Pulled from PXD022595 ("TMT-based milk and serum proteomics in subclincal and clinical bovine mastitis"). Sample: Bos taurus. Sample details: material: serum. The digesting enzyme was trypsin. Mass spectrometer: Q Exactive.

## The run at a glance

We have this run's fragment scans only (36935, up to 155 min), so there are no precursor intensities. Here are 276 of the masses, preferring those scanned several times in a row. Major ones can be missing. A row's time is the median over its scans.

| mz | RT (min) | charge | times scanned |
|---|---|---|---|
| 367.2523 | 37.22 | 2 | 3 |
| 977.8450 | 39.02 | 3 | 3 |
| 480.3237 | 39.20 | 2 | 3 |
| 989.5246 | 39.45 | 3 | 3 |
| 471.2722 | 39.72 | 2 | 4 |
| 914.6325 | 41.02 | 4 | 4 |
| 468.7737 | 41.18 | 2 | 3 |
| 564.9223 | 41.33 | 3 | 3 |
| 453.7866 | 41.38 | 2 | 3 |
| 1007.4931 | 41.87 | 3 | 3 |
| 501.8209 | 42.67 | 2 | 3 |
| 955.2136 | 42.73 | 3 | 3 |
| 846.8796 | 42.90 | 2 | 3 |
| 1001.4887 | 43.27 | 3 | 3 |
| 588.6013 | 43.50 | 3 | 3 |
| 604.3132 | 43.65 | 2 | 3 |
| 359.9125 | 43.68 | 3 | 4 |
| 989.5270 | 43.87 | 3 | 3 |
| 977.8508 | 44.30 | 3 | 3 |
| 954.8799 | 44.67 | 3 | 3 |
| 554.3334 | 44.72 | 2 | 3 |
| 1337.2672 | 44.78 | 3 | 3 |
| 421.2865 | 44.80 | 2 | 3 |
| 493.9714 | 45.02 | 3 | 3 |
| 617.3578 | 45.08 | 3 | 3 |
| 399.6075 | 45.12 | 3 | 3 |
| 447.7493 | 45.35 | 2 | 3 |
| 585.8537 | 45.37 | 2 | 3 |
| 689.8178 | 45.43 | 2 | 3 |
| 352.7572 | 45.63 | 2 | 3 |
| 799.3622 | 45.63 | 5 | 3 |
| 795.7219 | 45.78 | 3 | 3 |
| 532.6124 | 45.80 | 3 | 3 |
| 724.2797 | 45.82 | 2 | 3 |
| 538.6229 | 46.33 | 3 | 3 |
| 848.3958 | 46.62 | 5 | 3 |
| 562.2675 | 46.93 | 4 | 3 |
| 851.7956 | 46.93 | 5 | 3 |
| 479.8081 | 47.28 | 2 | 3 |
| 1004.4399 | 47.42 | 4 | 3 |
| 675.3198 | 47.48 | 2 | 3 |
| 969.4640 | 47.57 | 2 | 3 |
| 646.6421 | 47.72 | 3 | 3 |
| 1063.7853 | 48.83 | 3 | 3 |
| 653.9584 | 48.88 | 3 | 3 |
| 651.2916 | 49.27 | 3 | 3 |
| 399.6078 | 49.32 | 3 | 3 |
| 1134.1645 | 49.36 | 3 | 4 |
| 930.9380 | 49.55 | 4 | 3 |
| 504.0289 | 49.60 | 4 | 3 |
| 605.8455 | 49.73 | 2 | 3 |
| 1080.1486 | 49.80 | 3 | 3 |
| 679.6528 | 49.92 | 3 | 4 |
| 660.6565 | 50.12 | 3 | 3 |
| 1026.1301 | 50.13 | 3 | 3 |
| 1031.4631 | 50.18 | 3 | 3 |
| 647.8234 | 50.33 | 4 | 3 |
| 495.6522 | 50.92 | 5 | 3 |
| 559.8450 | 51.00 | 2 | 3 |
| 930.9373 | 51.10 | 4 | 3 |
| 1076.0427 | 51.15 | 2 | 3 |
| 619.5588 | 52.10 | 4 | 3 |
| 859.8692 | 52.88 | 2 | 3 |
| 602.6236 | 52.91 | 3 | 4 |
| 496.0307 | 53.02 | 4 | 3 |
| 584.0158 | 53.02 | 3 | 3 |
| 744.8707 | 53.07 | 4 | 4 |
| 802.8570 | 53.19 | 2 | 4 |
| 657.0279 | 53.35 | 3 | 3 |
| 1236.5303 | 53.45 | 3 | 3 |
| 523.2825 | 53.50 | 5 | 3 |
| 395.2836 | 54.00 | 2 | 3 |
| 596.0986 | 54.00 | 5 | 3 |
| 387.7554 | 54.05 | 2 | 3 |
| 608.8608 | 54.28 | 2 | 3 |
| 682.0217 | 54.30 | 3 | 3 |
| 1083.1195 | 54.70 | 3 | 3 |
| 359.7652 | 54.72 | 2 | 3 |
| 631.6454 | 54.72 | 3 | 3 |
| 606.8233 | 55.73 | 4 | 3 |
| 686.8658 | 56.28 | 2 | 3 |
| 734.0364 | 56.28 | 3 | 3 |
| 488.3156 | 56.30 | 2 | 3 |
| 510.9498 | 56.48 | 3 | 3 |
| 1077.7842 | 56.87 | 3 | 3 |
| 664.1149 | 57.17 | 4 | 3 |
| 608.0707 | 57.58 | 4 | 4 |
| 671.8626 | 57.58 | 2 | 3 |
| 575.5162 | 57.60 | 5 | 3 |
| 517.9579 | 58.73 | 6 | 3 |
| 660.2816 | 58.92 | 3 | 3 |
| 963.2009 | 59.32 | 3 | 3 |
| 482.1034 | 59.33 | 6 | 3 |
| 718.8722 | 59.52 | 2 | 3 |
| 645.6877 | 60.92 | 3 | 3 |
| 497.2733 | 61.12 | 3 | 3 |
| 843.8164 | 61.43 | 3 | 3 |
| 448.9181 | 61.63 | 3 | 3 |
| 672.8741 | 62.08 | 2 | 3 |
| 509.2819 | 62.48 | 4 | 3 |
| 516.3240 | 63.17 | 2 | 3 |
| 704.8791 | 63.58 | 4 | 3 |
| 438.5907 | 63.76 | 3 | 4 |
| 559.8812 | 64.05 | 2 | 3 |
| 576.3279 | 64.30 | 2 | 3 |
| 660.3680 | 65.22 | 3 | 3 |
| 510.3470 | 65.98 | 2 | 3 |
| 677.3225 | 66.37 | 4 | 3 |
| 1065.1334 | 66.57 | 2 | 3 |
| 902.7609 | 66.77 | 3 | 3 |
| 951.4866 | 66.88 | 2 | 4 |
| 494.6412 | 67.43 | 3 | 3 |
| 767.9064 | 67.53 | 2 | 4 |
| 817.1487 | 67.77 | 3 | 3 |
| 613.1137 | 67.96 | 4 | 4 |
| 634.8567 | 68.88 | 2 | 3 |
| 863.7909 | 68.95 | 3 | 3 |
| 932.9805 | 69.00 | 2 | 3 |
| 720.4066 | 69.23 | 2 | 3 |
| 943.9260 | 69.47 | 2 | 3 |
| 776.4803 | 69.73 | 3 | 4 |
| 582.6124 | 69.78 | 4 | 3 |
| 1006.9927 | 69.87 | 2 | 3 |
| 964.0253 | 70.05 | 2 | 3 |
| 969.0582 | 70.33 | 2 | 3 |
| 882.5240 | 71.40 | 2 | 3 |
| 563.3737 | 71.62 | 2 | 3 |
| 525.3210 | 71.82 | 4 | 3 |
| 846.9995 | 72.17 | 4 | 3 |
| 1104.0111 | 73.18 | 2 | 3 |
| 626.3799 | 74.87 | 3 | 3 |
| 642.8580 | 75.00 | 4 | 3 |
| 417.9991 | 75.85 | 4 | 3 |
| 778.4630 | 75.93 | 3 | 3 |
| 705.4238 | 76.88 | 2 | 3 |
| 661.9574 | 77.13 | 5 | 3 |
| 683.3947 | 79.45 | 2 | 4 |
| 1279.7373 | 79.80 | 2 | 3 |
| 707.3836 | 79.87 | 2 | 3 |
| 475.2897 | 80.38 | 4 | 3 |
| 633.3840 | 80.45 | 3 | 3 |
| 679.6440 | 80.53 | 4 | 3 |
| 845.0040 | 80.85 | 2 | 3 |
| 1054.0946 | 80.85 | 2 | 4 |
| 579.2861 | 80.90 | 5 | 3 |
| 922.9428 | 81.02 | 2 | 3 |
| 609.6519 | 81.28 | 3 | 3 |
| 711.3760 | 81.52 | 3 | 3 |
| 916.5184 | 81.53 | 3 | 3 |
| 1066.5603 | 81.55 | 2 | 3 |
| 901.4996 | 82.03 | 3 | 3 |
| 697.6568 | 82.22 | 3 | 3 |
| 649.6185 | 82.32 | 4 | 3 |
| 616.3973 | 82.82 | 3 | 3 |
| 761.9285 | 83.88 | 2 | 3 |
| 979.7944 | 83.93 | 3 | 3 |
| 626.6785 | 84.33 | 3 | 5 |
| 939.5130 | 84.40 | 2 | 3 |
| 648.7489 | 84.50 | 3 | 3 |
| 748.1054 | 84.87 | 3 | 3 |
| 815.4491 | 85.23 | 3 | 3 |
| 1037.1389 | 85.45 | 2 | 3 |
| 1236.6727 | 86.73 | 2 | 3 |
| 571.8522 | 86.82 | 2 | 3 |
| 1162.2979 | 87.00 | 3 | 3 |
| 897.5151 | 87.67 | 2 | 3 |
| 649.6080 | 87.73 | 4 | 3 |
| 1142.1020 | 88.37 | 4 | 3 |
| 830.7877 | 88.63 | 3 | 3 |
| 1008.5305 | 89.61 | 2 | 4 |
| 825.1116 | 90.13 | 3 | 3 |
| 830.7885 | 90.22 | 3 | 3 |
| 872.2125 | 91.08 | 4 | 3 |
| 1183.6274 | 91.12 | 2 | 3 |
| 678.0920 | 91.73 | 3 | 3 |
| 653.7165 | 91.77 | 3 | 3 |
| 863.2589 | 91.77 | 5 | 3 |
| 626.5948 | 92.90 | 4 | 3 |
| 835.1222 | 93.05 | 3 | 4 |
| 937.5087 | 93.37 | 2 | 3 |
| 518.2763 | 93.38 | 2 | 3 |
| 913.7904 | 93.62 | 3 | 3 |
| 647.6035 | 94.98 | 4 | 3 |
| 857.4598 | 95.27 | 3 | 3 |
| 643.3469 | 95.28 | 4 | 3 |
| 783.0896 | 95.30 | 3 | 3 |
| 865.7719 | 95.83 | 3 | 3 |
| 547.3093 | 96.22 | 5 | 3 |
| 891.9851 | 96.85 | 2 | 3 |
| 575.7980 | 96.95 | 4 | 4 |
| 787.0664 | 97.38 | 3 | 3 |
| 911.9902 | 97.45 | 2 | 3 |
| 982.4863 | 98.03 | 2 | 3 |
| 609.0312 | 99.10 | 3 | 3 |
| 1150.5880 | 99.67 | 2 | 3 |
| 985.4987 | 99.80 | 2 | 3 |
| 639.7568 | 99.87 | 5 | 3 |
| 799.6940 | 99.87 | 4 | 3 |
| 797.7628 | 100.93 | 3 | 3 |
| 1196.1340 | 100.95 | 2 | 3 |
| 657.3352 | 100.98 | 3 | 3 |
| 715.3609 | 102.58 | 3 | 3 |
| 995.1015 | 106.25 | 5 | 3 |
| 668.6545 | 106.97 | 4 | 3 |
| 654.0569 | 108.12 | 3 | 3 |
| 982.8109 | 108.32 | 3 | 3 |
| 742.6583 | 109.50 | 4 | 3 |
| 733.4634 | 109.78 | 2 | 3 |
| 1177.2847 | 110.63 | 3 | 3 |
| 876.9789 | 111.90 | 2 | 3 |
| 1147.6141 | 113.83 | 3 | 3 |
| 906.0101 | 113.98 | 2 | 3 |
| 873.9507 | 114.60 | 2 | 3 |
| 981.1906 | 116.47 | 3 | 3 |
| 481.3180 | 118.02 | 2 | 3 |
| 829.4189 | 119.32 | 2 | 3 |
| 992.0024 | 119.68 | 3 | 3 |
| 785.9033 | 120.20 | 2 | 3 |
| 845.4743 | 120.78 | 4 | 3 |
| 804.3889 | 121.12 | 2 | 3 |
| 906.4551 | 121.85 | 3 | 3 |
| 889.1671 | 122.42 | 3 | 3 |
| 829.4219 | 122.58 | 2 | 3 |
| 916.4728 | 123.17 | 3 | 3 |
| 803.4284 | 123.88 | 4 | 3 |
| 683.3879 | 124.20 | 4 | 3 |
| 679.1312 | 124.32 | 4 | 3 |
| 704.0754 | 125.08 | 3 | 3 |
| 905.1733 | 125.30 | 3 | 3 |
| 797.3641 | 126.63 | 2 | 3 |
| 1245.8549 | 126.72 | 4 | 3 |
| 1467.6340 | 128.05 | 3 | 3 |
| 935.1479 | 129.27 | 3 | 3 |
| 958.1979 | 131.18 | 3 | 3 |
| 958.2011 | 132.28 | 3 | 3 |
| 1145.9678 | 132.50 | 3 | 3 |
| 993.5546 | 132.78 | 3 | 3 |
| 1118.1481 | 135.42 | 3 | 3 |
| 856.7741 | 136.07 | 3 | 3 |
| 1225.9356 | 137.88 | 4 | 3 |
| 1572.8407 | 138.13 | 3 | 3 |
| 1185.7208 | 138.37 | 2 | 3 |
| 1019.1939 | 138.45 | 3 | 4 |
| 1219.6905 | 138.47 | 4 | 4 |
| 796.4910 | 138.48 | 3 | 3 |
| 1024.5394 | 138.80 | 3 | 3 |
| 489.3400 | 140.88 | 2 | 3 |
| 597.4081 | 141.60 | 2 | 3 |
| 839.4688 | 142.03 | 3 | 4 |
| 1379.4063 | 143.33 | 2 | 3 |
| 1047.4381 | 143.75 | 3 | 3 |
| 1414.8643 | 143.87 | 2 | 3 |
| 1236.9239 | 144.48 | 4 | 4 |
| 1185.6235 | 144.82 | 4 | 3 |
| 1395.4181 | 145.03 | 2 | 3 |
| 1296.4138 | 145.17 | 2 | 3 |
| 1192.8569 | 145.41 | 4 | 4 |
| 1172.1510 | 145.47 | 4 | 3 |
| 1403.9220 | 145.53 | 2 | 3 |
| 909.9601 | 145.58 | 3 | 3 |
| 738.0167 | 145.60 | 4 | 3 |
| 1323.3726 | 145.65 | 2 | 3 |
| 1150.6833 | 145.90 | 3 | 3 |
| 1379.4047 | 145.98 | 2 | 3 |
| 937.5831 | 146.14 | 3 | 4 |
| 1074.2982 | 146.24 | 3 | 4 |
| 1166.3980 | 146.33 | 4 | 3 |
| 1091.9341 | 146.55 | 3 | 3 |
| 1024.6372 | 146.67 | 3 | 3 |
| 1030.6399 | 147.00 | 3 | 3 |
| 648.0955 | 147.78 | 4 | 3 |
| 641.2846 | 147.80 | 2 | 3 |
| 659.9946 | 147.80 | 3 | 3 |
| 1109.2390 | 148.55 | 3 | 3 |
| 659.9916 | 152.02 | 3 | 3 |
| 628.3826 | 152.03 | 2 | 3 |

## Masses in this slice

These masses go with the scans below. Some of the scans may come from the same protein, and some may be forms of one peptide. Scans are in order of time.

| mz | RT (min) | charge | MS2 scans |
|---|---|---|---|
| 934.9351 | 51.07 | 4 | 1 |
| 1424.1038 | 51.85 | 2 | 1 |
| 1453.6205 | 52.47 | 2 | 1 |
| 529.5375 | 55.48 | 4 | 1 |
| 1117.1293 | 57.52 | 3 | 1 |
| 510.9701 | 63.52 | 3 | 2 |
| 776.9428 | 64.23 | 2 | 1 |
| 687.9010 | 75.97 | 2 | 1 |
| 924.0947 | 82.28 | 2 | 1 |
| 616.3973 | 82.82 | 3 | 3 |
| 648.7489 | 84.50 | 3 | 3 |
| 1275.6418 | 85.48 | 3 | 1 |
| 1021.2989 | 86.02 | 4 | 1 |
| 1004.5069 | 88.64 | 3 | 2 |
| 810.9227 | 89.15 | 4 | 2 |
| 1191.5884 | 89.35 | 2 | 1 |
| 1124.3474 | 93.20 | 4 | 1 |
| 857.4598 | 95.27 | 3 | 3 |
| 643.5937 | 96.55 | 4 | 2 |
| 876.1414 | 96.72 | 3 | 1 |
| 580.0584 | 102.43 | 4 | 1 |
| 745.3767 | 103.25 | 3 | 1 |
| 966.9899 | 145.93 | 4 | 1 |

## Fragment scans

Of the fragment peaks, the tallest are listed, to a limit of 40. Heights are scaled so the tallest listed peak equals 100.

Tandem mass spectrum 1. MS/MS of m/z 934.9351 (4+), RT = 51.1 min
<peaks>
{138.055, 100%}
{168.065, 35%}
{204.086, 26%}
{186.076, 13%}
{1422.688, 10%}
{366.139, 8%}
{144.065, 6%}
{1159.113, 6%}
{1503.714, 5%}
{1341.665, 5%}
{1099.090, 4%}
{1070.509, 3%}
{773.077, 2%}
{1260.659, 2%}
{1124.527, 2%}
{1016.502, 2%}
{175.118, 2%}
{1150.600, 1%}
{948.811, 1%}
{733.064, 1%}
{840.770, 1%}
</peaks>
Best hit: none found

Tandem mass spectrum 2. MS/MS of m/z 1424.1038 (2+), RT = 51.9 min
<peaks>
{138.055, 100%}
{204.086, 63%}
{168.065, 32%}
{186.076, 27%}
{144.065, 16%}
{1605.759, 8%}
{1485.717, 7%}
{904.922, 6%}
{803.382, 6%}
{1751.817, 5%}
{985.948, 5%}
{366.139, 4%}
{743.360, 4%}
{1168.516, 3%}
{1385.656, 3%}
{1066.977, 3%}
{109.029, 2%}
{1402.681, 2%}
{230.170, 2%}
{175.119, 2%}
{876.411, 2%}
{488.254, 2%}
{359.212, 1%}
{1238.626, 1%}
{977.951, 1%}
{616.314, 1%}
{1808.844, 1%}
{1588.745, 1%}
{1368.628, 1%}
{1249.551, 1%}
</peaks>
Best hit: (+229.16)-EEQFN(+1444.53)STYR (probable)
Protein: Ig-like domain-containing protein (A0A3Q1M3L6)
Identified fragments: 175.119 y(1) +R, 359.212 b(1) +(+229.16)-E, 488.254 b(2) +E, 616.314 b(3) +Q, 138.055 HexNAc fragment oxonium, 144.065 HexNAc fragment oxonium, 168.065 HexNAc-2H2O oxonium, 186.076 HexNAc-H2O oxonium, 204.086 HexNAc oxonium, 366.139 HexHexNAc oxonium, 803.382 Y1^2, 876.411 Y1+Fuc^2, 904.922 Y2^2, 977.951 Y2+Fuc^2, 985.948 Y3^2, 1066.977 Y4^2, 1402.681 Y0, 1605.759 Y1, 1751.817 Y1+Fuc, 1808.844 Y2, 230.170 tag ion

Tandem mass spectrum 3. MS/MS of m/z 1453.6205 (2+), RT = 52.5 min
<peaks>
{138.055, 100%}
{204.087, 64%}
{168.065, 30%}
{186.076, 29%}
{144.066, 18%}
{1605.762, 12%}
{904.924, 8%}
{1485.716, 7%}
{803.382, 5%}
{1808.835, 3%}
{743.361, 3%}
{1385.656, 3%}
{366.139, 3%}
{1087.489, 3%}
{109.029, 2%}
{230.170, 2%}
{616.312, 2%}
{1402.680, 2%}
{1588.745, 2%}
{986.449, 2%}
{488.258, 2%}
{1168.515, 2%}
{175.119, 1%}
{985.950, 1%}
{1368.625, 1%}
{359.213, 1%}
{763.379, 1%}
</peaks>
Best hit: (+229.16)-EEQFN(+1501.56)STYR selected as M+2 (probable)
Protein: Ig-like domain-containing protein (A0A3Q1M3L6)
Identified fragments: 175.119 y(1) +R, 359.213 b(1) +(+229.16)-E, 488.258 b(2) +E, 616.312 b(3) +Q, 763.379 b(4) +F, 138.055 HexNAc fragment oxonium, 144.066 HexNAc fragment oxonium, 168.065 HexNAc-2H2O oxonium, 186.076 HexNAc-H2O oxonium, 204.087 HexNAc oxonium, 366.139 HexHexNAc oxonium, 803.382 Y1^2, 904.924 Y2^2, 985.950 Y3^2, 1402.680 Y0, 1605.762 Y1, 1808.835 Y2, 230.170 tag ion, 986.449 Y3^2+i

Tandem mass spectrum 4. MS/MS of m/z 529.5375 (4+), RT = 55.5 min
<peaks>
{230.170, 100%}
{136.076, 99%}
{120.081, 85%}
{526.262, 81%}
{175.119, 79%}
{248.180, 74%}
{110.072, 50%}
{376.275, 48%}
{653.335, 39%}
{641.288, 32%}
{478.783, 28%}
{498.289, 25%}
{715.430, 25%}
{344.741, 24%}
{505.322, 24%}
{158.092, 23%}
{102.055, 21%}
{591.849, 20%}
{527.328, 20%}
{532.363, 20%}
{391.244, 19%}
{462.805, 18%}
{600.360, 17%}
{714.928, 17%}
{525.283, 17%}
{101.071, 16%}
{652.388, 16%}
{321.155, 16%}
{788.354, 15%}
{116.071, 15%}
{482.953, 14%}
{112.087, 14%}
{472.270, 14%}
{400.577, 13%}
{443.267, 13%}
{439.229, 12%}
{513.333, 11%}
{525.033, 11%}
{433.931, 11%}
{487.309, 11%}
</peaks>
Best hit: (+229.16)-TK(+229.16)PREEQFN(+0.98)STYR (confident)
Protein: Ig-like domain-containing protein (A0A3Q1M3L6)
Identified fragments: 175.119 y(1) +R, 439.229 y(3) +TY, 526.262 y(4) +S, 641.288 y(5) +N(+0.98), 788.354 y(6) +F, 344.741 b(2)^2 +(+229.16)-TK(+229.16), 600.360 b(6)^2, 400.577 b(6)^3, 443.267 b(7)^3 +Q, 158.092 y(1)-NH3, 321.155 y(2)-NH3, 462.805 b(4)-NH3^2, 527.328 b(5)-NH3^2, 591.849 b(6)-NH3^2, 525.033 parent-H2O^4, 525.283 parent-NH3^4, 101.071 Imm-Q, 102.055 Imm-E, 112.087 Imm-R-NH3, 120.081 Imm-F, 136.076 Imm-Y, 230.170 tag ion

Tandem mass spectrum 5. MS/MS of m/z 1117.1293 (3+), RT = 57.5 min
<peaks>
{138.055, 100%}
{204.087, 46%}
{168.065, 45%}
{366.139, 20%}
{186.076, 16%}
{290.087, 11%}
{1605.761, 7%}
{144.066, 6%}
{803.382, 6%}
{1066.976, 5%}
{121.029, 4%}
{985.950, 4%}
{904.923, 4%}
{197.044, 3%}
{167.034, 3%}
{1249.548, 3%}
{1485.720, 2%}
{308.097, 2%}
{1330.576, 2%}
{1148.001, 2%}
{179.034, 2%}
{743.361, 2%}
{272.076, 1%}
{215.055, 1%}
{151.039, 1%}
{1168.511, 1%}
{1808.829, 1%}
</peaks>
Best hit: not identified

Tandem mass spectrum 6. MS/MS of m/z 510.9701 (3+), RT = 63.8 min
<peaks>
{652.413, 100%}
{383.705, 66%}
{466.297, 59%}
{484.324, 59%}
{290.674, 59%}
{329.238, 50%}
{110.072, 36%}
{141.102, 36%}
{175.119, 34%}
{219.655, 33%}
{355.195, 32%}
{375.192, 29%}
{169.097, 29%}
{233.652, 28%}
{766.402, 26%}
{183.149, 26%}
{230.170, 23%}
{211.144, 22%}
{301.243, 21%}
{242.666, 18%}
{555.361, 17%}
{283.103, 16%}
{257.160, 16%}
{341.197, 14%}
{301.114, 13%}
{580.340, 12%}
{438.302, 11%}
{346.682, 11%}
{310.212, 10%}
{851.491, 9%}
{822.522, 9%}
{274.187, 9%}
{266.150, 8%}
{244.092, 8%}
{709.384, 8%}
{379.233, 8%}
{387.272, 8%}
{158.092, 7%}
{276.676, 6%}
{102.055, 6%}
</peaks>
Best hit: (+229.16)-VHNEGLPAPIVR (confident)
Protein: Ig-like domain-containing protein (A0A3Q1M3L6)
Identified fragments: 175.119 y(1) +R, 274.187 y(2) +V, 387.272 y(3) +I, 484.324 y(4) +P, 242.666 y(4)^2, 555.361 y(5) +A, 652.413 y(6) +P, 822.522 y(8) +GL, 329.238 b(1) +(+229.16)-V, 466.297 b(2) +H, 233.652 b(2)^2, 580.340 b(3) +N, 290.674 b(3)^2, 709.384 b(4) +E, 355.195 b(4)^2, 766.402 b(5) +G, 383.705 b(5)^2, 158.092 y(1)-NH3, 257.160 y(2)-NH3, 346.682 b(4)-NH3^2, 375.192 b(5)-NH3^2, 301.243 a(1), 438.302 a(2), 141.102 PA-CO internal, 169.097 PA internal, 183.149 LP-CO internal, 211.144 LP internal, 244.092 NE internal, 266.150 PAP internal, 283.103 NEG-H2O internal, 301.114 NEG internal, 310.212 PIV internal, 379.233 LPAP internal, 102.055 Imm-E, 110.072 Imm-H, 230.170 tag ion

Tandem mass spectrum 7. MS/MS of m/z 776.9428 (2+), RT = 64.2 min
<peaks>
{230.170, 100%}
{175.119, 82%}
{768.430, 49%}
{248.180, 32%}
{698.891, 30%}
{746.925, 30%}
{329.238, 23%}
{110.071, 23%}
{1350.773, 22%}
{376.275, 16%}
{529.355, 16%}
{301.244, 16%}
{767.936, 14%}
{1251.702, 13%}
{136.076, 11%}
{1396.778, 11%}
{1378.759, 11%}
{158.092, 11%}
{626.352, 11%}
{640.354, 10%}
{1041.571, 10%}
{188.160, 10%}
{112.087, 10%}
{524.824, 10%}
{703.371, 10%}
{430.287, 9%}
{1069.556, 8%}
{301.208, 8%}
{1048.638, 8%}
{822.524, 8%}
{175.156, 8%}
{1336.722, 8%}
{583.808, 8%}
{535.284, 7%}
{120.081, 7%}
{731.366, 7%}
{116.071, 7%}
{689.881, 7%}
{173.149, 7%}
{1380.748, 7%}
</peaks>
Compared with scan 6, the neutral mass is about 21.98 Da heavier. The peaks in common include scan 6's b(1), y(1) and y(8). Shifted by that mass: scan 6's b(4) to 731.366.
Best hit: (+229.16)-VHNEGLPAPIVR with a sodium ion in place of a proton (+21.982 Da) (unlocalised) (probable)
Protein: Ig-like domain-containing protein (A0A3Q1M3L6)
Identified fragments: 175.119 y(1) +R, 822.524 y(8), 329.238 b(1) +(+229.16)-V, 731.366 b(4) +HNE(+21.98), 1069.556 b(8), 535.284 b(8)^2, 583.808 b(9)^2 +P, 640.354 b(10)^2 +I, 1378.759 b(11) +V, 689.881 b(11)^2, 158.092 y(1)-NH3, 301.244 a(1), 703.371 a(4), 1041.571 a(8), 1350.773 a(11), 767.936 parent-H2O^2, 768.430 parent-NH3^2, 110.071 Imm-H, 112.087 Imm-R-NH3, 230.170 tag ion

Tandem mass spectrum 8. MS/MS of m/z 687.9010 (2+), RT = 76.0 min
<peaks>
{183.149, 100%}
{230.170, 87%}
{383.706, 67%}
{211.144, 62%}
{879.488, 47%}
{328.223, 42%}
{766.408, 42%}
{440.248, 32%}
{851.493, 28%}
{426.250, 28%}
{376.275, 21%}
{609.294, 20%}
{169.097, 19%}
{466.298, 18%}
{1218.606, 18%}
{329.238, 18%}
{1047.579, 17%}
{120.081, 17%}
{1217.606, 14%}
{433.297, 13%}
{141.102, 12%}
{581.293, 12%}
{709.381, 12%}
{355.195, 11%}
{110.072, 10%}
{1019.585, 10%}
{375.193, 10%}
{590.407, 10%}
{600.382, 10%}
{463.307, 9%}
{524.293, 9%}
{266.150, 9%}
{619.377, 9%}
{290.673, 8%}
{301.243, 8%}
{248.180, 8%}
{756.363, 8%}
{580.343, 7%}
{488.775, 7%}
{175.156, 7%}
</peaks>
Compared with scan 6, the neutral mass is about 156.10 Da lighter. The peaks in common include scan 6's b(1), b(2), b(3), b(4), b(5) and b(5)^2. Moved by the same mass: that scan's y(4) to 328.223 (y(3) here).
Best hit: (+229.16)-VHNEGLPAPIV (confident)
Protein: Ig-like domain-containing protein (A0A3Q1M3L6)
Identified fragments: 328.223 y(3) +PIV, 329.238 b(1) +(+229.16)-V, 466.298 b(2) +H, 580.343 b(3) +N, 709.381 b(4) +E, 766.408 b(5) +G, 383.706 b(5)^2, 879.488 b(6) +L, 440.248 b(6)^2, 488.775 b(7)^2 +P, 1047.579 b(8) +A, 524.293 b(8)^2, 375.193 b(5)-NH3^2, 301.243 a(1), 851.493 a(6), 1019.585 a(8), 266.150 PAP internal, 110.072 Imm-H, 230.170 tag ion

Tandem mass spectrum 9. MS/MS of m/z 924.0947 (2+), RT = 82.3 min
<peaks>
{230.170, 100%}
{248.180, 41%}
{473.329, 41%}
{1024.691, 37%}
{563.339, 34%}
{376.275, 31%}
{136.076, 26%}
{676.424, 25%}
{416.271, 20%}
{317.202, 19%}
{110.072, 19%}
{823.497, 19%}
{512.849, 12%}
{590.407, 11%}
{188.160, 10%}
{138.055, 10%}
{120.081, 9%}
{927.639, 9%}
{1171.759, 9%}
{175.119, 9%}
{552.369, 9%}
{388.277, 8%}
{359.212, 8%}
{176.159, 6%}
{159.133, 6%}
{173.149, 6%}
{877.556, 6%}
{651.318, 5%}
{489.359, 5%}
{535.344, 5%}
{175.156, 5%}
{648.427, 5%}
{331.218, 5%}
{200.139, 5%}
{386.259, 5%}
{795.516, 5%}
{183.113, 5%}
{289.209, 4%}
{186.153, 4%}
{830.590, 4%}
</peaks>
Best hit: (+229.16)-SVFIFPPK(+229.16)PK(+229.16) (confident)
Protein: Ig-like domain-containing protein (A0A3Q1M3L6)
Identified fragments: 376.275 y(1) +K(+229.16), 473.329 y(2) +P, 830.590 y(3) +K(+229.16), 927.639 y(4) +P, 1024.691 y(5) +P, 512.849 y(5)^2, 1171.759 y(6) +F, 317.202 b(1) +(+229.16)-S, 416.271 b(2) +V, 563.339 b(3) +F, 676.424 b(4) +I, 823.497 b(5) +F, 289.209 a(1), 388.277 a(2), 535.344 a(3), 648.427 a(4), 552.369 PPK(+229.16) internal, 120.081 Imm-F, 230.170 tag ion

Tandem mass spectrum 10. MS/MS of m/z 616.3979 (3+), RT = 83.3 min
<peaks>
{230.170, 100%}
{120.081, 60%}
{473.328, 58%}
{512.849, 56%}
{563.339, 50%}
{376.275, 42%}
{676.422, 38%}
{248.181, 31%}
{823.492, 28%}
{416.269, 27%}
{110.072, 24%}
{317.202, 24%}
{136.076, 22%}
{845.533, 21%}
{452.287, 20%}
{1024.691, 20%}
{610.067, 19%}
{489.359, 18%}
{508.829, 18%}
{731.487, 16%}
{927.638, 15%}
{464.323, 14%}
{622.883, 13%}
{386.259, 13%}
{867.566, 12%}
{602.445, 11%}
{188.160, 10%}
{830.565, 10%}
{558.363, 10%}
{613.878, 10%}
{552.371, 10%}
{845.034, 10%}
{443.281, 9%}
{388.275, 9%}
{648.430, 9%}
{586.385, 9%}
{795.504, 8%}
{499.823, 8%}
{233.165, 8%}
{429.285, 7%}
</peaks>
The same neutral mass as scan 9, at another charge. Recurring here: that scan's b(3), b(4), b(5), y(1), y(2), y(4), y(5) and y(5)^2.
Best hit: (+229.16)-SVFIFPPK(+229.16)PK(+229.16) (confident)
Protein: Ig-like domain-containing protein (A0A3Q1M3L6)
Identified fragments: 376.275 y(1) +K(+229.16), 473.328 y(2) +P, 927.638 y(4) +PK(+229.16), 464.323 y(4)^2, 1024.691 y(5) +P, 512.849 y(5)^2, 586.385 y(6)^2 +F, 317.202 b(1) +(+229.16)-S, 416.269 b(2) +V, 563.339 b(3) +F, 676.422 b(4) +I, 823.492 b(5) +F, 388.275 a(2), 648.430 a(4), 552.371 PPK(+229.16) internal, 120.081 Imm-F, 230.170 tag ion

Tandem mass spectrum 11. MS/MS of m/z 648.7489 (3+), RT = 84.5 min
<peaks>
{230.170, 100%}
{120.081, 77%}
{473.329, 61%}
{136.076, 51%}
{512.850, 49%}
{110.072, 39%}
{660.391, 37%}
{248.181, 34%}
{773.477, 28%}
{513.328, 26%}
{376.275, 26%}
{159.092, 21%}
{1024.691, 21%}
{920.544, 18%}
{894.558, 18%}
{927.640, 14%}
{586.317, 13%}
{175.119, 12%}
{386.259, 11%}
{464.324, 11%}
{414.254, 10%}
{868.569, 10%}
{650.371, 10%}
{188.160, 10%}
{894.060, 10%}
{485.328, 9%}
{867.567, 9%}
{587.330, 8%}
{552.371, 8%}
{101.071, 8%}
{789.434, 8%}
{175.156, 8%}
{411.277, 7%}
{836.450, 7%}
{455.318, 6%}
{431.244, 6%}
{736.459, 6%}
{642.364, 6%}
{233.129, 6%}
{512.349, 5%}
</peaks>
Against scan 9, this peptide measures about 97.05 Da heavier. The peaks in common include that scan's y(1), y(2), y(4), y(5) and y(5)^2. Moved by the same mass: scan 9's b(1) to 414.254 (b(2) here), b(2) to 513.328 (b(3) here), b(3) to 660.391 (b(4) here), b(4) to 773.477 (b(5) here), b(5) to 920.544 (b(6) here).
Best hit: (+229.16)-PSVFIFPPK(+229.16)PK(+229.16) (confident)
Protein: Ig-like domain-containing protein (A0A3Q1M3L6)
Identified fragments: 376.275 y(1) +K(+229.16), 473.329 y(2) +P, 927.640 y(4) +PK(+229.16), 464.324 y(4)^2, 1024.691 y(5) +P, 512.850 y(5)^2, 414.254 b(2) +(+229.16)-PS, 513.328 b(3) +V, 660.391 b(4) +F, 773.477 b(5) +I, 920.544 b(6) +F, 736.459 b(9)^2 +PPK(+229.16), 455.318 y(2)-H2O, 386.259 a(2), 485.328 a(3), 552.371 PPK(+229.16) internal, 120.081 Imm-F, 230.170 tag ion

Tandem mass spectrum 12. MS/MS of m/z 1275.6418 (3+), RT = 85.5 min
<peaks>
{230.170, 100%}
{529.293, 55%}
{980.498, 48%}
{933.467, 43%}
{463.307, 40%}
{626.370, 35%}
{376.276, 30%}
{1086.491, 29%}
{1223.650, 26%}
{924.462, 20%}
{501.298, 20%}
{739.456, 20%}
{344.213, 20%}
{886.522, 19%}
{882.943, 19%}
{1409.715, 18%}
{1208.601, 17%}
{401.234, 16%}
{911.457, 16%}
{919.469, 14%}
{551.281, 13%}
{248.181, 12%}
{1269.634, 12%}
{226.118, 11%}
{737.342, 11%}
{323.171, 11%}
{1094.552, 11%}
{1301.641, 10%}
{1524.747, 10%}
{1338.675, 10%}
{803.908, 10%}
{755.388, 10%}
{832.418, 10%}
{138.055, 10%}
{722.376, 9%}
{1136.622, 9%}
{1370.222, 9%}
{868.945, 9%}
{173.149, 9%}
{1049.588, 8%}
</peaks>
Best hit: (+229.16)-NGQPESEDK(+229.16)YGTTPPQLDADSSYFLYSK(+229.16) (confident)
Protein: Ig-like domain-containing protein (A0A3Q1M3L6)
Identified fragments: 376.276 y(1) +K(+229.16), 463.307 y(2) +S, 626.370 y(3) +Y, 739.456 y(4) +L, 886.522 y(5) +F, 1049.588 y(6) +Y, 1136.622 y(7) +S, 1223.650 y(8) +S, 1338.675 y(9) +D, 1409.715 y(10) +A, 1524.747 y(11) +D, 980.498 y(15)^2, 1370.222 y(20)^2, 344.213 b(1) +(+229.16)-N, 401.234 b(2) +G, 529.293 b(3) +Q, 755.388 b(5) +PE, 1086.491 b(8) +SED, 722.376 b(9)^2 +K(+229.16), 803.908 b(10)^2 +Y, 832.418 b(11)^2 +G, 882.943 b(12)^2 +T, 933.467 b(13)^2 +T, 1094.552 b(16)^2 +PPQ, 1208.601 b(18)^2 +LD, 1301.641 b(20)^2 +AD, 924.462 b(13)-H2O^2, 501.298 a(3), 1269.634 parent-H2O^3, 226.118 QP internal, 323.171 PPQ internal, 551.281 PPQLD internal, 230.170 tag ion

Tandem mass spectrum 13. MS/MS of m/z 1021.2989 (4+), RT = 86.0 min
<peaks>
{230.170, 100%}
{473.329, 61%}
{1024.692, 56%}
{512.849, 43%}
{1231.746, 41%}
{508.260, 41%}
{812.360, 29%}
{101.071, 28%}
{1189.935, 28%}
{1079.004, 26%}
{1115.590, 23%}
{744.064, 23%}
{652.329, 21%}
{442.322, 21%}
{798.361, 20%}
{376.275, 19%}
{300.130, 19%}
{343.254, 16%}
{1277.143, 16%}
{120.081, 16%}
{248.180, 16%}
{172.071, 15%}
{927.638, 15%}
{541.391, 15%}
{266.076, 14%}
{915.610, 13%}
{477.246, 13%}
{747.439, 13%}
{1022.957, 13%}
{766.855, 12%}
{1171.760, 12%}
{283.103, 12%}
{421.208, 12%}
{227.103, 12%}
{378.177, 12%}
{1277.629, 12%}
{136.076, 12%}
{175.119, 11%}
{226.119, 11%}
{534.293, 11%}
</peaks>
Relative to scan 11, the neutral mass is about 2137.94 Da heavier. The peaks in common include scan 11's y(1), y(2), y(4), y(5) and y(5)^2.
Best hit: (+229.16)-C(+57.02)K(+229.16)PSPC(+57.02)DC(+57.02)C(+57.02)PPPELPGGPSVFIFPPK(+229.16)PK(+229.16) (probable)
Protein: Ig-like domain-containing protein (A0A3Q1M3L6)
Identified fragments: 376.275 y(1) +K(+229.16), 473.329 y(2) +P, 927.638 y(4) +PK(+229.16), 1024.692 y(5) +P, 512.849 y(5)^2, 1171.760 y(6) +F, 652.329 b(7)^2, 812.360 b(9)^2 +C(+57.02)C(+57.02), 1079.004 b(14)^2, 421.208 PPPE internal, 534.293 PPPEL internal, 120.081 Imm-F, 230.170 tag ion

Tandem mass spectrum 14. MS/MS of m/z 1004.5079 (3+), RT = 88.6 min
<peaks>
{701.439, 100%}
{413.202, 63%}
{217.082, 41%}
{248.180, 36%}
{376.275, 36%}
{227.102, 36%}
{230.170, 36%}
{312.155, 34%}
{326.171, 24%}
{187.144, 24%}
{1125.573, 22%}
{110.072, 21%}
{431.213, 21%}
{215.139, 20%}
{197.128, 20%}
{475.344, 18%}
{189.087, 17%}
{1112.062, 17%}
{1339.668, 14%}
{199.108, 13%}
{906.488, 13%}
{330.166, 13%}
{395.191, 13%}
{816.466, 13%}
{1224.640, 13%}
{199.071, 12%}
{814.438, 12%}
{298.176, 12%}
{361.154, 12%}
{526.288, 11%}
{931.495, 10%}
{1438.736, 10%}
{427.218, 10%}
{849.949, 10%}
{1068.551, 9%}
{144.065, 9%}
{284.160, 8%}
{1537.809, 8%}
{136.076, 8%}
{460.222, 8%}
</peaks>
Best hit: DTLTISGTPEVTC(+57.02)VVVDVGHDDPEVK(+229.16) (confident)
Protein: Ig-like domain-containing protein (A0A3Q1M3L6)
Identified fragments: 376.275 y(1) +K(+229.16), 475.344 y(2) +V, 701.439 y(4) +PE, 816.466 y(5) +D, 931.495 y(6) +D, 1068.551 y(7) +H, 1125.573 y(8) +G, 1224.640 y(9) +V, 1339.668 y(10) +D, 1438.736 y(11) +V, 1537.809 y(12) +V, 1112.062 y(18)^2, 217.082 b(2) +DT, 330.166 b(3) +L, 431.213 b(4) +T, 199.071 b(2)-H2O, 312.155 b(3)-H2O, 413.202 b(4)-H2O, 526.288 b(5)-H2O, 189.087 a(2), 187.144 TL-CO internal, 197.128 TL-H2O internal, 199.108 TP internal, 215.139 TL internal, 227.102 PE internal, 326.171 PEV internal, 361.154 VTC(+57.02) internal, 427.218 TPEV internal, 460.222 VTC(+57.02)V internal, 110.072 Imm-H, 230.170 tag ion

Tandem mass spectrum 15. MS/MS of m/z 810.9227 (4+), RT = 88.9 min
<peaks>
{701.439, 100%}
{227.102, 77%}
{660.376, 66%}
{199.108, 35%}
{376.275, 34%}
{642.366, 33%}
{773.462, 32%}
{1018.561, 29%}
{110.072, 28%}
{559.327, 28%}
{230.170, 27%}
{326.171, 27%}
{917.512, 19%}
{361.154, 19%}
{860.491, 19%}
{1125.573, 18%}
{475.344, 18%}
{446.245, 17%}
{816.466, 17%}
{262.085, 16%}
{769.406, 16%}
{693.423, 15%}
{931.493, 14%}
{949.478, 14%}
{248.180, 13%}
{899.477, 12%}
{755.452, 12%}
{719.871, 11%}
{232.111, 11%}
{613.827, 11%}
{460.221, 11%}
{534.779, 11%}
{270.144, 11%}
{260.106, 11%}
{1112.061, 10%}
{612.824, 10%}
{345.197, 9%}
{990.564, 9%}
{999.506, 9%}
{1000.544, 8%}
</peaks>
Compared with scan 14, this peptide measures about 229.16 Da heavier. Recurring here: scan 14's y(1), y(2), y(4), y(5), y(6), y(8) and y(18)^2. Shifted by that mass: scan 14's b(2) to 446.245, b(3) to 559.327, b(4) to 660.376.
Best hit: (+229.16)-DTLTISGTPEVTC(+57.02)VVVDVGHDDPEVK(+229.16) (confident)
Protein: Ig-like domain-containing protein (A0A3Q1M3L6)
Identified fragments: 376.275 y(1) +K(+229.16), 475.344 y(2) +V, 701.439 y(4) +PE, 816.466 y(5) +D, 931.493 y(6) +D, 534.779 y(7)^2 +H, 1125.573 y(8) +G, 612.824 y(9)^2 +V, 719.871 y(11)^2 +VD, 769.406 y(12)^2 +V, 949.478 y(15)^2 +TC(+57.02)V, 1112.061 y(18)^2 +PEV, 345.197 b(1) +(+229.16)-D, 446.245 b(2) +T, 559.327 b(3) +L, 660.376 b(4) +T, 773.462 b(5) +I, 860.491 b(6) +S, 917.512 b(7) +G, 1018.561 b(8) +T, 642.366 b(4)-H2O, 755.452 b(5)-H2O, 1000.544 b(8)-H2O, 990.564 a(8), 199.108 TP internal, 227.102 PE internal, 232.111 C(+57.02)V-CO internal, 260.106 C(+57.02)V internal, 262.085 TC(+57.02) internal, 326.171 PEV internal, 361.154 VTC(+57.02) internal, 460.221 VTC(+57.02)V internal, 110.072 Imm-H, 230.170 tag ion

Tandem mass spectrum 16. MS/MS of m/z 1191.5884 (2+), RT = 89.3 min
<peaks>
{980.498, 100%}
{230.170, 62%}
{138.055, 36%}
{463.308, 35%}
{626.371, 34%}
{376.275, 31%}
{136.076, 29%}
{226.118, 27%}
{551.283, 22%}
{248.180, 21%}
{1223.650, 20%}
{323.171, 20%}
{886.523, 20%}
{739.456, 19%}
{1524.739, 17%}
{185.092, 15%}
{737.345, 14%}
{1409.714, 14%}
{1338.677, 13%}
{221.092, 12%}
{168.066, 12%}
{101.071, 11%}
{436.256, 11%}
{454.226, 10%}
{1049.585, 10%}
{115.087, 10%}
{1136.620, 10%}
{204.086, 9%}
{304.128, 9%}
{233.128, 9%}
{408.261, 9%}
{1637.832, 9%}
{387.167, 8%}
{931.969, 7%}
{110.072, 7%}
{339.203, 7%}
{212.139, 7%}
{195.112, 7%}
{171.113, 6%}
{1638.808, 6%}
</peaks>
Compared with scan 12, the neutral mass is about 1442.74 Da lighter. Shared peaks include that scan's y(5), y(6), y(7), y(8), y(9), y(10), y(11) and y(15)^2.
Best hit: YGTTPPQLDADSSYFLYSK(+229.16) (confident)
Protein: Ig-like domain-containing protein (A0A3Q1M3L6)
Identified fragments: 376.275 y(1) +K(+229.16), 463.308 y(2) +S, 626.371 y(3) +Y, 739.456 y(4) +L, 886.523 y(5) +F, 1049.585 y(6) +Y, 1136.620 y(7) +S, 1223.650 y(8) +S, 1338.677 y(9) +D, 1409.714 y(10) +A, 1524.739 y(11) +D, 1637.832 y(12) +L, 931.969 y(14)^2 +PQ, 980.498 y(15)^2 +P, 221.092 b(2) +YG, 304.128 b(3)-H2O, 195.112 PP internal, 226.118 PQ internal, 323.171 PPQ internal, 339.203 PQL internal, 436.256 PPQL internal, 454.226 PQLD internal, 551.283 PPQLD internal, 101.071 Imm-Q, 136.076 Imm-Y, 230.170 tag ion

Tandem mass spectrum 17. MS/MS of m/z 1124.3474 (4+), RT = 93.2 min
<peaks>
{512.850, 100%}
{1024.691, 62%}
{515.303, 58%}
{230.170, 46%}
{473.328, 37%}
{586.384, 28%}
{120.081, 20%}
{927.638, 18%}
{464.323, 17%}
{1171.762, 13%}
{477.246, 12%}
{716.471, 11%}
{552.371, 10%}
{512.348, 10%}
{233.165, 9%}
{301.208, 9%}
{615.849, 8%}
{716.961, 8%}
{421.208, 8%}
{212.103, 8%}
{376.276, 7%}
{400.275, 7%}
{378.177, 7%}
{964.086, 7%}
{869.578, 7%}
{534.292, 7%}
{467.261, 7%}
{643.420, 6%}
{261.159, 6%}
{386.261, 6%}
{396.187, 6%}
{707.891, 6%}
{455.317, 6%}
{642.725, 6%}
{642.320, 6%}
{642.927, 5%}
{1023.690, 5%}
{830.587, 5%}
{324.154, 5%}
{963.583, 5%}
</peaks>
Against scan 13, this peptide measures about 412.19 Da heavier. Recurring here: scan 13's y(1), y(2), y(4), y(5), y(5)^2 and y(6).
Best hit: (+229.16)-VDPTC(+57.02)K(+229.16)PSPC(+57.02)DC(+57.02)C(+57.02)PPPELPGGPSVFIFPPK(+229.16)PK(+229.16) (probable)
Protein: Ig-like domain-containing protein (A0A3Q1M3L6)
Identified fragments: 376.276 y(1) +K(+229.16), 473.328 y(2) +P, 830.587 y(3) +K(+229.16), 927.638 y(4) +P, 464.323 y(4)^2, 1024.691 y(5) +P, 512.850 y(5)^2, 1171.762 y(6) +F, 586.384 y(6)^2, 642.927 y(7)^2 +I, 963.583 y(14)^2, 642.725 y(14)^3, 455.317 y(2)-H2O, 212.103 PGG internal, 233.165 FI-CO internal, 261.159 FI internal, 324.154 PPE internal, 396.187 PGGPS internal, 421.208 PPPE internal, 534.292 PPPEL internal, 552.371 PPK(+229.16) internal, 120.081 Imm-F, 230.170 tag ion, 964.086 y(14)^2+i

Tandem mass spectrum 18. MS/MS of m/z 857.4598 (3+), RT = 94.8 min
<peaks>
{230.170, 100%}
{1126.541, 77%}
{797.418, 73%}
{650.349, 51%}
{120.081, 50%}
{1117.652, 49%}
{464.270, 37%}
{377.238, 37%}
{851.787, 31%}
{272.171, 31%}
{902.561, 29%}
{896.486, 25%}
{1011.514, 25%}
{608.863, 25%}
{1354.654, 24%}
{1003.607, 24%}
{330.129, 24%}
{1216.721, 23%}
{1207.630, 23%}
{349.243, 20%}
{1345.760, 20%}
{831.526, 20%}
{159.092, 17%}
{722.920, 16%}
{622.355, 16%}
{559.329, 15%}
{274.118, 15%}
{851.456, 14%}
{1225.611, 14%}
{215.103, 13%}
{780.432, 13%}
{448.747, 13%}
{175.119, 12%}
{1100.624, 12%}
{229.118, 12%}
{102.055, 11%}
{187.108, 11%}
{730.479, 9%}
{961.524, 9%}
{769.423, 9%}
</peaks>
Best hit: (+229.16)-FSWFVDDVEVNTATTK(+229.16)PR (confident)
Protein: Ig-like domain-containing protein (A0A3Q1M3L6)
Identified fragments: 175.119 y(1) +R, 272.171 y(2) +P, 730.479 y(4) +TK(+229.16), 831.526 y(5) +T, 902.561 y(6) +A, 1003.607 y(7) +T, 1117.652 y(8) +N, 559.329 y(8)^2, 1216.721 y(9) +V, 608.863 y(9)^2, 1345.760 y(10) +E, 722.920 y(11)^2 +V, 780.432 y(12)^2 +D, 377.238 b(1) +(+229.16)-F, 464.270 b(2) +S, 650.349 b(3) +W, 797.418 b(4) +F, 896.486 b(5) +V, 1011.514 b(6) +D, 1126.541 b(7) +D, 1225.611 b(8) +V, 1354.654 b(9) +E, 1100.624 y(8)-NH3, 349.243 a(1), 622.355 a(3), 769.423 a(4), 851.456 parent-H2O^3, 851.787 parent-NH3^3, 187.108 VD-CO internal, 215.103 VD internal, 229.118 VE internal, 274.118 SW internal, 330.129 VDD internal, 102.055 Imm-E, 120.081 Imm-F, 159.092 Imm-W, 230.170 tag ion

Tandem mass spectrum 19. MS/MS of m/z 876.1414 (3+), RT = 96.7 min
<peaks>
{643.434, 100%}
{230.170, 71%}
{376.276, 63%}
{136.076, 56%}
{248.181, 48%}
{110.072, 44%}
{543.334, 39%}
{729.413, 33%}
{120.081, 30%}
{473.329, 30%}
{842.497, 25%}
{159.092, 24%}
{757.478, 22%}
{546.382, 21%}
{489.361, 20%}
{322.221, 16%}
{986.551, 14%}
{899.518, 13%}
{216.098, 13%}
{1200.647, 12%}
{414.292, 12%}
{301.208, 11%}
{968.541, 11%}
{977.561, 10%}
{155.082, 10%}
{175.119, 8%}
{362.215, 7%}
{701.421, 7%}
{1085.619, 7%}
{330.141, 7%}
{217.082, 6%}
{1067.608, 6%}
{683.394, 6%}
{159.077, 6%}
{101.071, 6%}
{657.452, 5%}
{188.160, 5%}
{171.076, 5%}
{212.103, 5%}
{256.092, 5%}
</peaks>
Best hit: (+229.16)-ALEWLGSTWSFGSAFNPGLK(+229.16) (likely)
Identified fragments: 376.276 y(1) +K(+229.16), 489.361 y(2) +L, 546.382 y(3) +G, 643.434 y(4) +P, 322.221 y(4)^2, 757.478 y(5) +N, 301.208 b(1) +(+229.16)-A, 414.292 b(2) +L, 543.334 b(3) +E, 729.413 b(4) +W, 842.497 b(5) +L, 899.518 b(6) +G, 986.551 b(7) +S, 968.541 b(7)-H2O, 701.421 a(4), 155.082 PG internal, 159.077 SA internal, 212.103 NP internal, 216.098 GSA internal, 120.081 Imm-F, 159.092 Imm-W, 230.170 tag ion

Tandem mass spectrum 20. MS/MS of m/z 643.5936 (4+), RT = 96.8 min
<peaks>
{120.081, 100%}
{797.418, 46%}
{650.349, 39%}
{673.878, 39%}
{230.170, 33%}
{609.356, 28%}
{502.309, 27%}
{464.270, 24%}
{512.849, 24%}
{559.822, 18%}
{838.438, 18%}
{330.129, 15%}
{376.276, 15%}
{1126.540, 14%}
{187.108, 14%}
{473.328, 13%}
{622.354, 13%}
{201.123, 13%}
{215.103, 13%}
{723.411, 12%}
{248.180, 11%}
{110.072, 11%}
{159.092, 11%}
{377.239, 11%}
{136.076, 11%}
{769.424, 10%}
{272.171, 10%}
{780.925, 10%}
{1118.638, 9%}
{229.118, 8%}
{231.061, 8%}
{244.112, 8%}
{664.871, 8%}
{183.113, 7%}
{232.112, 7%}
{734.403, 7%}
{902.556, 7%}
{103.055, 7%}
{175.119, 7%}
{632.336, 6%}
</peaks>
Relative to scan 18, the neutral mass is about 0.99 Da heavier. Shared peaks include scan 18's b(1), b(2), b(3), b(4), b(7), y(1), y(2) and y(6). Shifted by that mass, divided by the ion's charge: scan 18's y(8) to 1118.638, y(8)^2 to 559.822, y(9)^2 to 609.356, y(11)^2 to 723.411, y(12)^2 to 780.925.
Best hit: (+229.16)-FSWFVDDVEVN(+0.98)TATTK(+229.16)PR (confident)
Protein: Ig-like domain-containing protein (A0A3Q1M3L6)
Identified fragments: 175.119 y(1) +R, 272.171 y(2) +P, 902.556 y(6), 502.309 y(7)^2 +T, 1118.638 y(8) +N(+0.98), 559.822 y(8)^2, 609.356 y(9)^2 +V, 673.878 y(10)^2 +E, 723.411 y(11)^2 +V, 780.925 y(12)^2 +D, 838.438 y(13)^2 +D, 377.239 b(1) +(+229.16)-F, 464.270 b(2) +S, 650.349 b(3) +W, 797.418 b(4) +F, 1126.540 b(7) +VDD, 664.871 y(10)-H2O^2, 632.336 b(3)-H2O, 622.354 a(3), 769.424 a(4), 187.108 VD-CO internal, 201.123 VE-CO internal, 215.103 VD internal, 229.118 VE internal, 231.061 DD internal, 330.129 VDD internal, 120.081 Imm-F, 159.092 Imm-W, 230.170 tag ion

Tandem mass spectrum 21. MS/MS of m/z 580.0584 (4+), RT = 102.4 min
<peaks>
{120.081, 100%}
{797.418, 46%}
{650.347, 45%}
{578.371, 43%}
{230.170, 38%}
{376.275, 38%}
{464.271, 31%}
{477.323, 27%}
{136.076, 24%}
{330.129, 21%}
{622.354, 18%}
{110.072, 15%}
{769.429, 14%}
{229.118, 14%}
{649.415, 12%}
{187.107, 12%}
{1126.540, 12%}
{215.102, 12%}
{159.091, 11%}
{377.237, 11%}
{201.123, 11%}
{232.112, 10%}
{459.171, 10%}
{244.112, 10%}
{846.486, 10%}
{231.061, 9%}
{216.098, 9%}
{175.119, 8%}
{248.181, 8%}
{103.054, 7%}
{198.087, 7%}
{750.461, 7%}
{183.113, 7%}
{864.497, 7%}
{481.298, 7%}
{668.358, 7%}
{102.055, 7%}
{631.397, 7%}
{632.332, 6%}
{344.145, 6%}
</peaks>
Compared with scan 18, the neutral mass is about 253.15 Da lighter. Recurring here: that scan's b(1), b(2), b(3), b(4) and b(7). Moved by the same mass: that scan's y(4) to 477.323 (y(2) here), y(5) to 578.371 (y(3) here), y(7) to 750.461 (y(5) here), y(8) to 864.497 (y(6) here).
Best hit: (+229.16)-FSWFVDDVEVNTATTK(+229.16) (confident)
Protein: Ig-like domain-containing protein (A0A3Q1M3L6)
Identified fragments: 376.275 y(1) +K(+229.16), 477.323 y(2) +T, 578.371 y(3) +T, 750.461 y(5) +TA, 864.497 y(6) +N, 377.237 b(1) +(+229.16)-F, 464.271 b(2) +S, 650.347 b(3) +W, 797.418 b(4) +F, 1126.540 b(7) +VDD, 631.397 y(4)-H2O, 846.486 y(6)-H2O, 622.354 a(3), 187.107 VD-CO internal, 198.087 NT-H2O internal, 201.123 VE-CO internal, 215.102 VD internal, 216.098 NT internal, 229.118 VE internal, 231.061 DD internal, 330.129 VDD internal, 344.145 DVE internal, 459.171 DDVE internal, 102.055 Imm-E, 120.081 Imm-F, 159.091 Imm-W, 230.170 tag ion

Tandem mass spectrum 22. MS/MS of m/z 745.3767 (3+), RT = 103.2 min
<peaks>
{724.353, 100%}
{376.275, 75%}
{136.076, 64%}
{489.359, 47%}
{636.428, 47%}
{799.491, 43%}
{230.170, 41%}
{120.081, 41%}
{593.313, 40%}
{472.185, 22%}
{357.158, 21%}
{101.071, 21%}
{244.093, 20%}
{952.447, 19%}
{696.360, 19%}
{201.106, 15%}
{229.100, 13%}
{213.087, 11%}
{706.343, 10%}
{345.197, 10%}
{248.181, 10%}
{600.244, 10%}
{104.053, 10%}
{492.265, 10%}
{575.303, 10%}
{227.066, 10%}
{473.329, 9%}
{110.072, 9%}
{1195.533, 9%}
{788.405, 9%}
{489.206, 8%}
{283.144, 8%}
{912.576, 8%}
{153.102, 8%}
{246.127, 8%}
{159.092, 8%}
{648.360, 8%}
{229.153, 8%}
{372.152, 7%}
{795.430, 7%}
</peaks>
Best hit: (+229.16)-MVTSFYPDYIAVEWQR (possible)
Protein: Ig-like domain-containing protein (A0A3Q1M3L6), if the peptide is right
Identified fragments: 788.405 y(6), 648.360 b(4), 795.430 b(5) +F, 101.071 Imm-Q, 104.053 Imm-M, 120.081 Imm-F, 136.076 Imm-Y, 159.092 Imm-W, 230.170 tag ion

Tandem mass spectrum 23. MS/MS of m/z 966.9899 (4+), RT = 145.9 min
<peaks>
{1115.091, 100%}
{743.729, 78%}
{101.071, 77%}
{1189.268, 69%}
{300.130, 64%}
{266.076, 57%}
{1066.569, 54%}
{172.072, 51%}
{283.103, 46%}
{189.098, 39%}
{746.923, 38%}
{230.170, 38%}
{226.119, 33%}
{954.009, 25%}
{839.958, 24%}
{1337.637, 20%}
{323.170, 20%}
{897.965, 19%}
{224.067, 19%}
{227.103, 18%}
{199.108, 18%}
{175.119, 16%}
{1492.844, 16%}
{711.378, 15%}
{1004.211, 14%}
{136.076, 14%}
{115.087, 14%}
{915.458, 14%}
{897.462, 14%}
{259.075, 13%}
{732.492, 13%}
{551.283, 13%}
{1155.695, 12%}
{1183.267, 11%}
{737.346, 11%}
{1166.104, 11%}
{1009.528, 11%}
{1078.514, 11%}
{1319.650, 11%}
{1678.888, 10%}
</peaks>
Best hit: NGQPESEDK(+229.16)YGTTPPQLDADSSYFLYSK(+229.16)LR (probable)
Protein: Ig-like domain-containing protein (A0A3Q1M3L6)
Identified fragments: 175.119 y(1) +R, 732.492 y(4) +SK(+229.16)L, 1492.844 y(10), 746.923 y(10)^2, 1678.888 y(12) +AD, 839.958 y(12)^2, 897.462 y(13)^2 +D, 954.009 y(14)^2 +L, 1066.569 y(16)^2 +PQ, 711.378 y(16)^3, 1115.091 y(17)^2 +P, 743.729 y(17)^3, 1189.268 y(27)^3, 172.072 b(2) +NG, 300.130 b(3) +Q, 1009.528 y(15)-NH3^2, 283.103 b(3)-NH3, 199.108 TP internal, 226.119 QP internal, 227.103 PE internal, 323.170 PPQ internal, 551.283 PPQLD internal, 915.458 PESEDK(+229.16) internal, 101.071 Imm-Q, 136.076 Imm-Y, 230.170 tag ion, 897.965 y(13)^2+i

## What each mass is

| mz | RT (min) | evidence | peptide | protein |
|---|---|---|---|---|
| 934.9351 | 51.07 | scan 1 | unknown | - |
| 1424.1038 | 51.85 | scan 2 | (+229.16)-EEQFN(+1444.53)STYR | Ig-like domain-containing protein (A0A3Q1M3L6) |
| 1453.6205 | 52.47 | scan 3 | (+229.16)-EEQFN(+1501.56)STYR selected as M+2 | Ig-like domain-containing protein (A0A3Q1M3L6) |
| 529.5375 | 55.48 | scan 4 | (+229.16)-TK(+229.16)PREEQFN(+0.98)STYR | Ig-like domain-containing protein (A0A3Q1M3L6) |
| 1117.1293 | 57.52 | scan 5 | unknown | - |
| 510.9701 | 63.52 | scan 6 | (+229.16)-VHNEGLPAPIVR | Ig-like domain-containing protein (A0A3Q1M3L6) |
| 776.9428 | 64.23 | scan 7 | (+229.16)-VHNEGLPAPIVR with a sodium ion in place of a proton (+21.982 Da) (unlocalised) | Ig-like domain-containing protein (A0A3Q1M3L6) |
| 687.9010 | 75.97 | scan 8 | (+229.16)-VHNEGLPAPIV | Ig-like domain-containing protein (A0A3Q1M3L6) |
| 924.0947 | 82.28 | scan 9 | (+229.16)-SVFIFPPK(+229.16)PK(+229.16) | Ig-like domain-containing protein (A0A3Q1M3L6) |
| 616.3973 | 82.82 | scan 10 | (+229.16)-SVFIFPPK(+229.16)PK(+229.16) | Ig-like domain-containing protein (A0A3Q1M3L6) |
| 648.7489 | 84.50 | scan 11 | (+229.16)-PSVFIFPPK(+229.16)PK(+229.16) | Ig-like domain-containing protein (A0A3Q1M3L6) |
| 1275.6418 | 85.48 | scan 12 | (+229.16)-NGQPESEDK(+229.16)YGTTPPQLDADSSYFLYSK(+229.16) | Ig-like domain-containing protein (A0A3Q1M3L6) |
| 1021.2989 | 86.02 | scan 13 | (+229.16)-C(+57.02)K(+229.16)PSPC(+57.02)DC(+57.02)C(+57.02)PPPELPGGPSVFIFPPK(+229.16)PK(+229.16) | Ig-like domain-containing protein (A0A3Q1M3L6) |
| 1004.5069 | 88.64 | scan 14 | DTLTISGTPEVTC(+57.02)VVVDVGHDDPEVK(+229.16) | Ig-like domain-containing protein (A0A3Q1M3L6) |
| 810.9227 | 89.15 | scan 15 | (+229.16)-DTLTISGTPEVTC(+57.02)VVVDVGHDDPEVK(+229.16) | Ig-like domain-containing protein (A0A3Q1M3L6) |
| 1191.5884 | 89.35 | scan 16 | YGTTPPQLDADSSYFLYSK(+229.16) | Ig-like domain-containing protein (A0A3Q1M3L6) |
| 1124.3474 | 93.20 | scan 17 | (+229.16)-VDPTC(+57.02)K(+229.16)PSPC(+57.02)DC(+57.02)C(+57.02)PPPELPGGPSVFIFPPK(+229.16)PK(+229.16) | Ig-like domain-containing protein (A0A3Q1M3L6) |
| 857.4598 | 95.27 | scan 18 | (+229.16)-FSWFVDDVEVNTATTK(+229.16)PR | Ig-like domain-containing protein (A0A3Q1M3L6) |
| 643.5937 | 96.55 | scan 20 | (+229.16)-FSWFVDDVEVN(+0.98)TATTK(+229.16)PR | Ig-like domain-containing protein (A0A3Q1M3L6) |
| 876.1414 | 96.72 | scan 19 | (+229.16)-ALEWLGSTWSFGSAFNPGLK(+229.16) (uncertain) | - |
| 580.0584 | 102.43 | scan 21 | (+229.16)-FSWFVDDVEVNTATTK(+229.16) | Ig-like domain-containing protein (A0A3Q1M3L6) |
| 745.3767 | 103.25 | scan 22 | (+229.16)-MVTSFYPDYIAVEWQR (only a guess) | Ig-like domain-containing protein (A0A3Q1M3L6), if the peptide is right |
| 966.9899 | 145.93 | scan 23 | NGQPESEDK(+229.16)YGTTPPQLDADSSYFLYSK(+229.16)LR | Ig-like domain-containing protein (A0A3Q1M3L6) |

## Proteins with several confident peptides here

- Scans 2, 3, 4, 6, 7, 8, 9, 10, 11, 12, 13, 14, 15, 16, 17, 18, 20, 21 and 23: 14 peptides of Ig-like domain-containing protein (A0A3Q1M3L6). These scans cover residues 123-207, 229-240 and 290-319 of its 425 residues. Scan 22 may belong here too.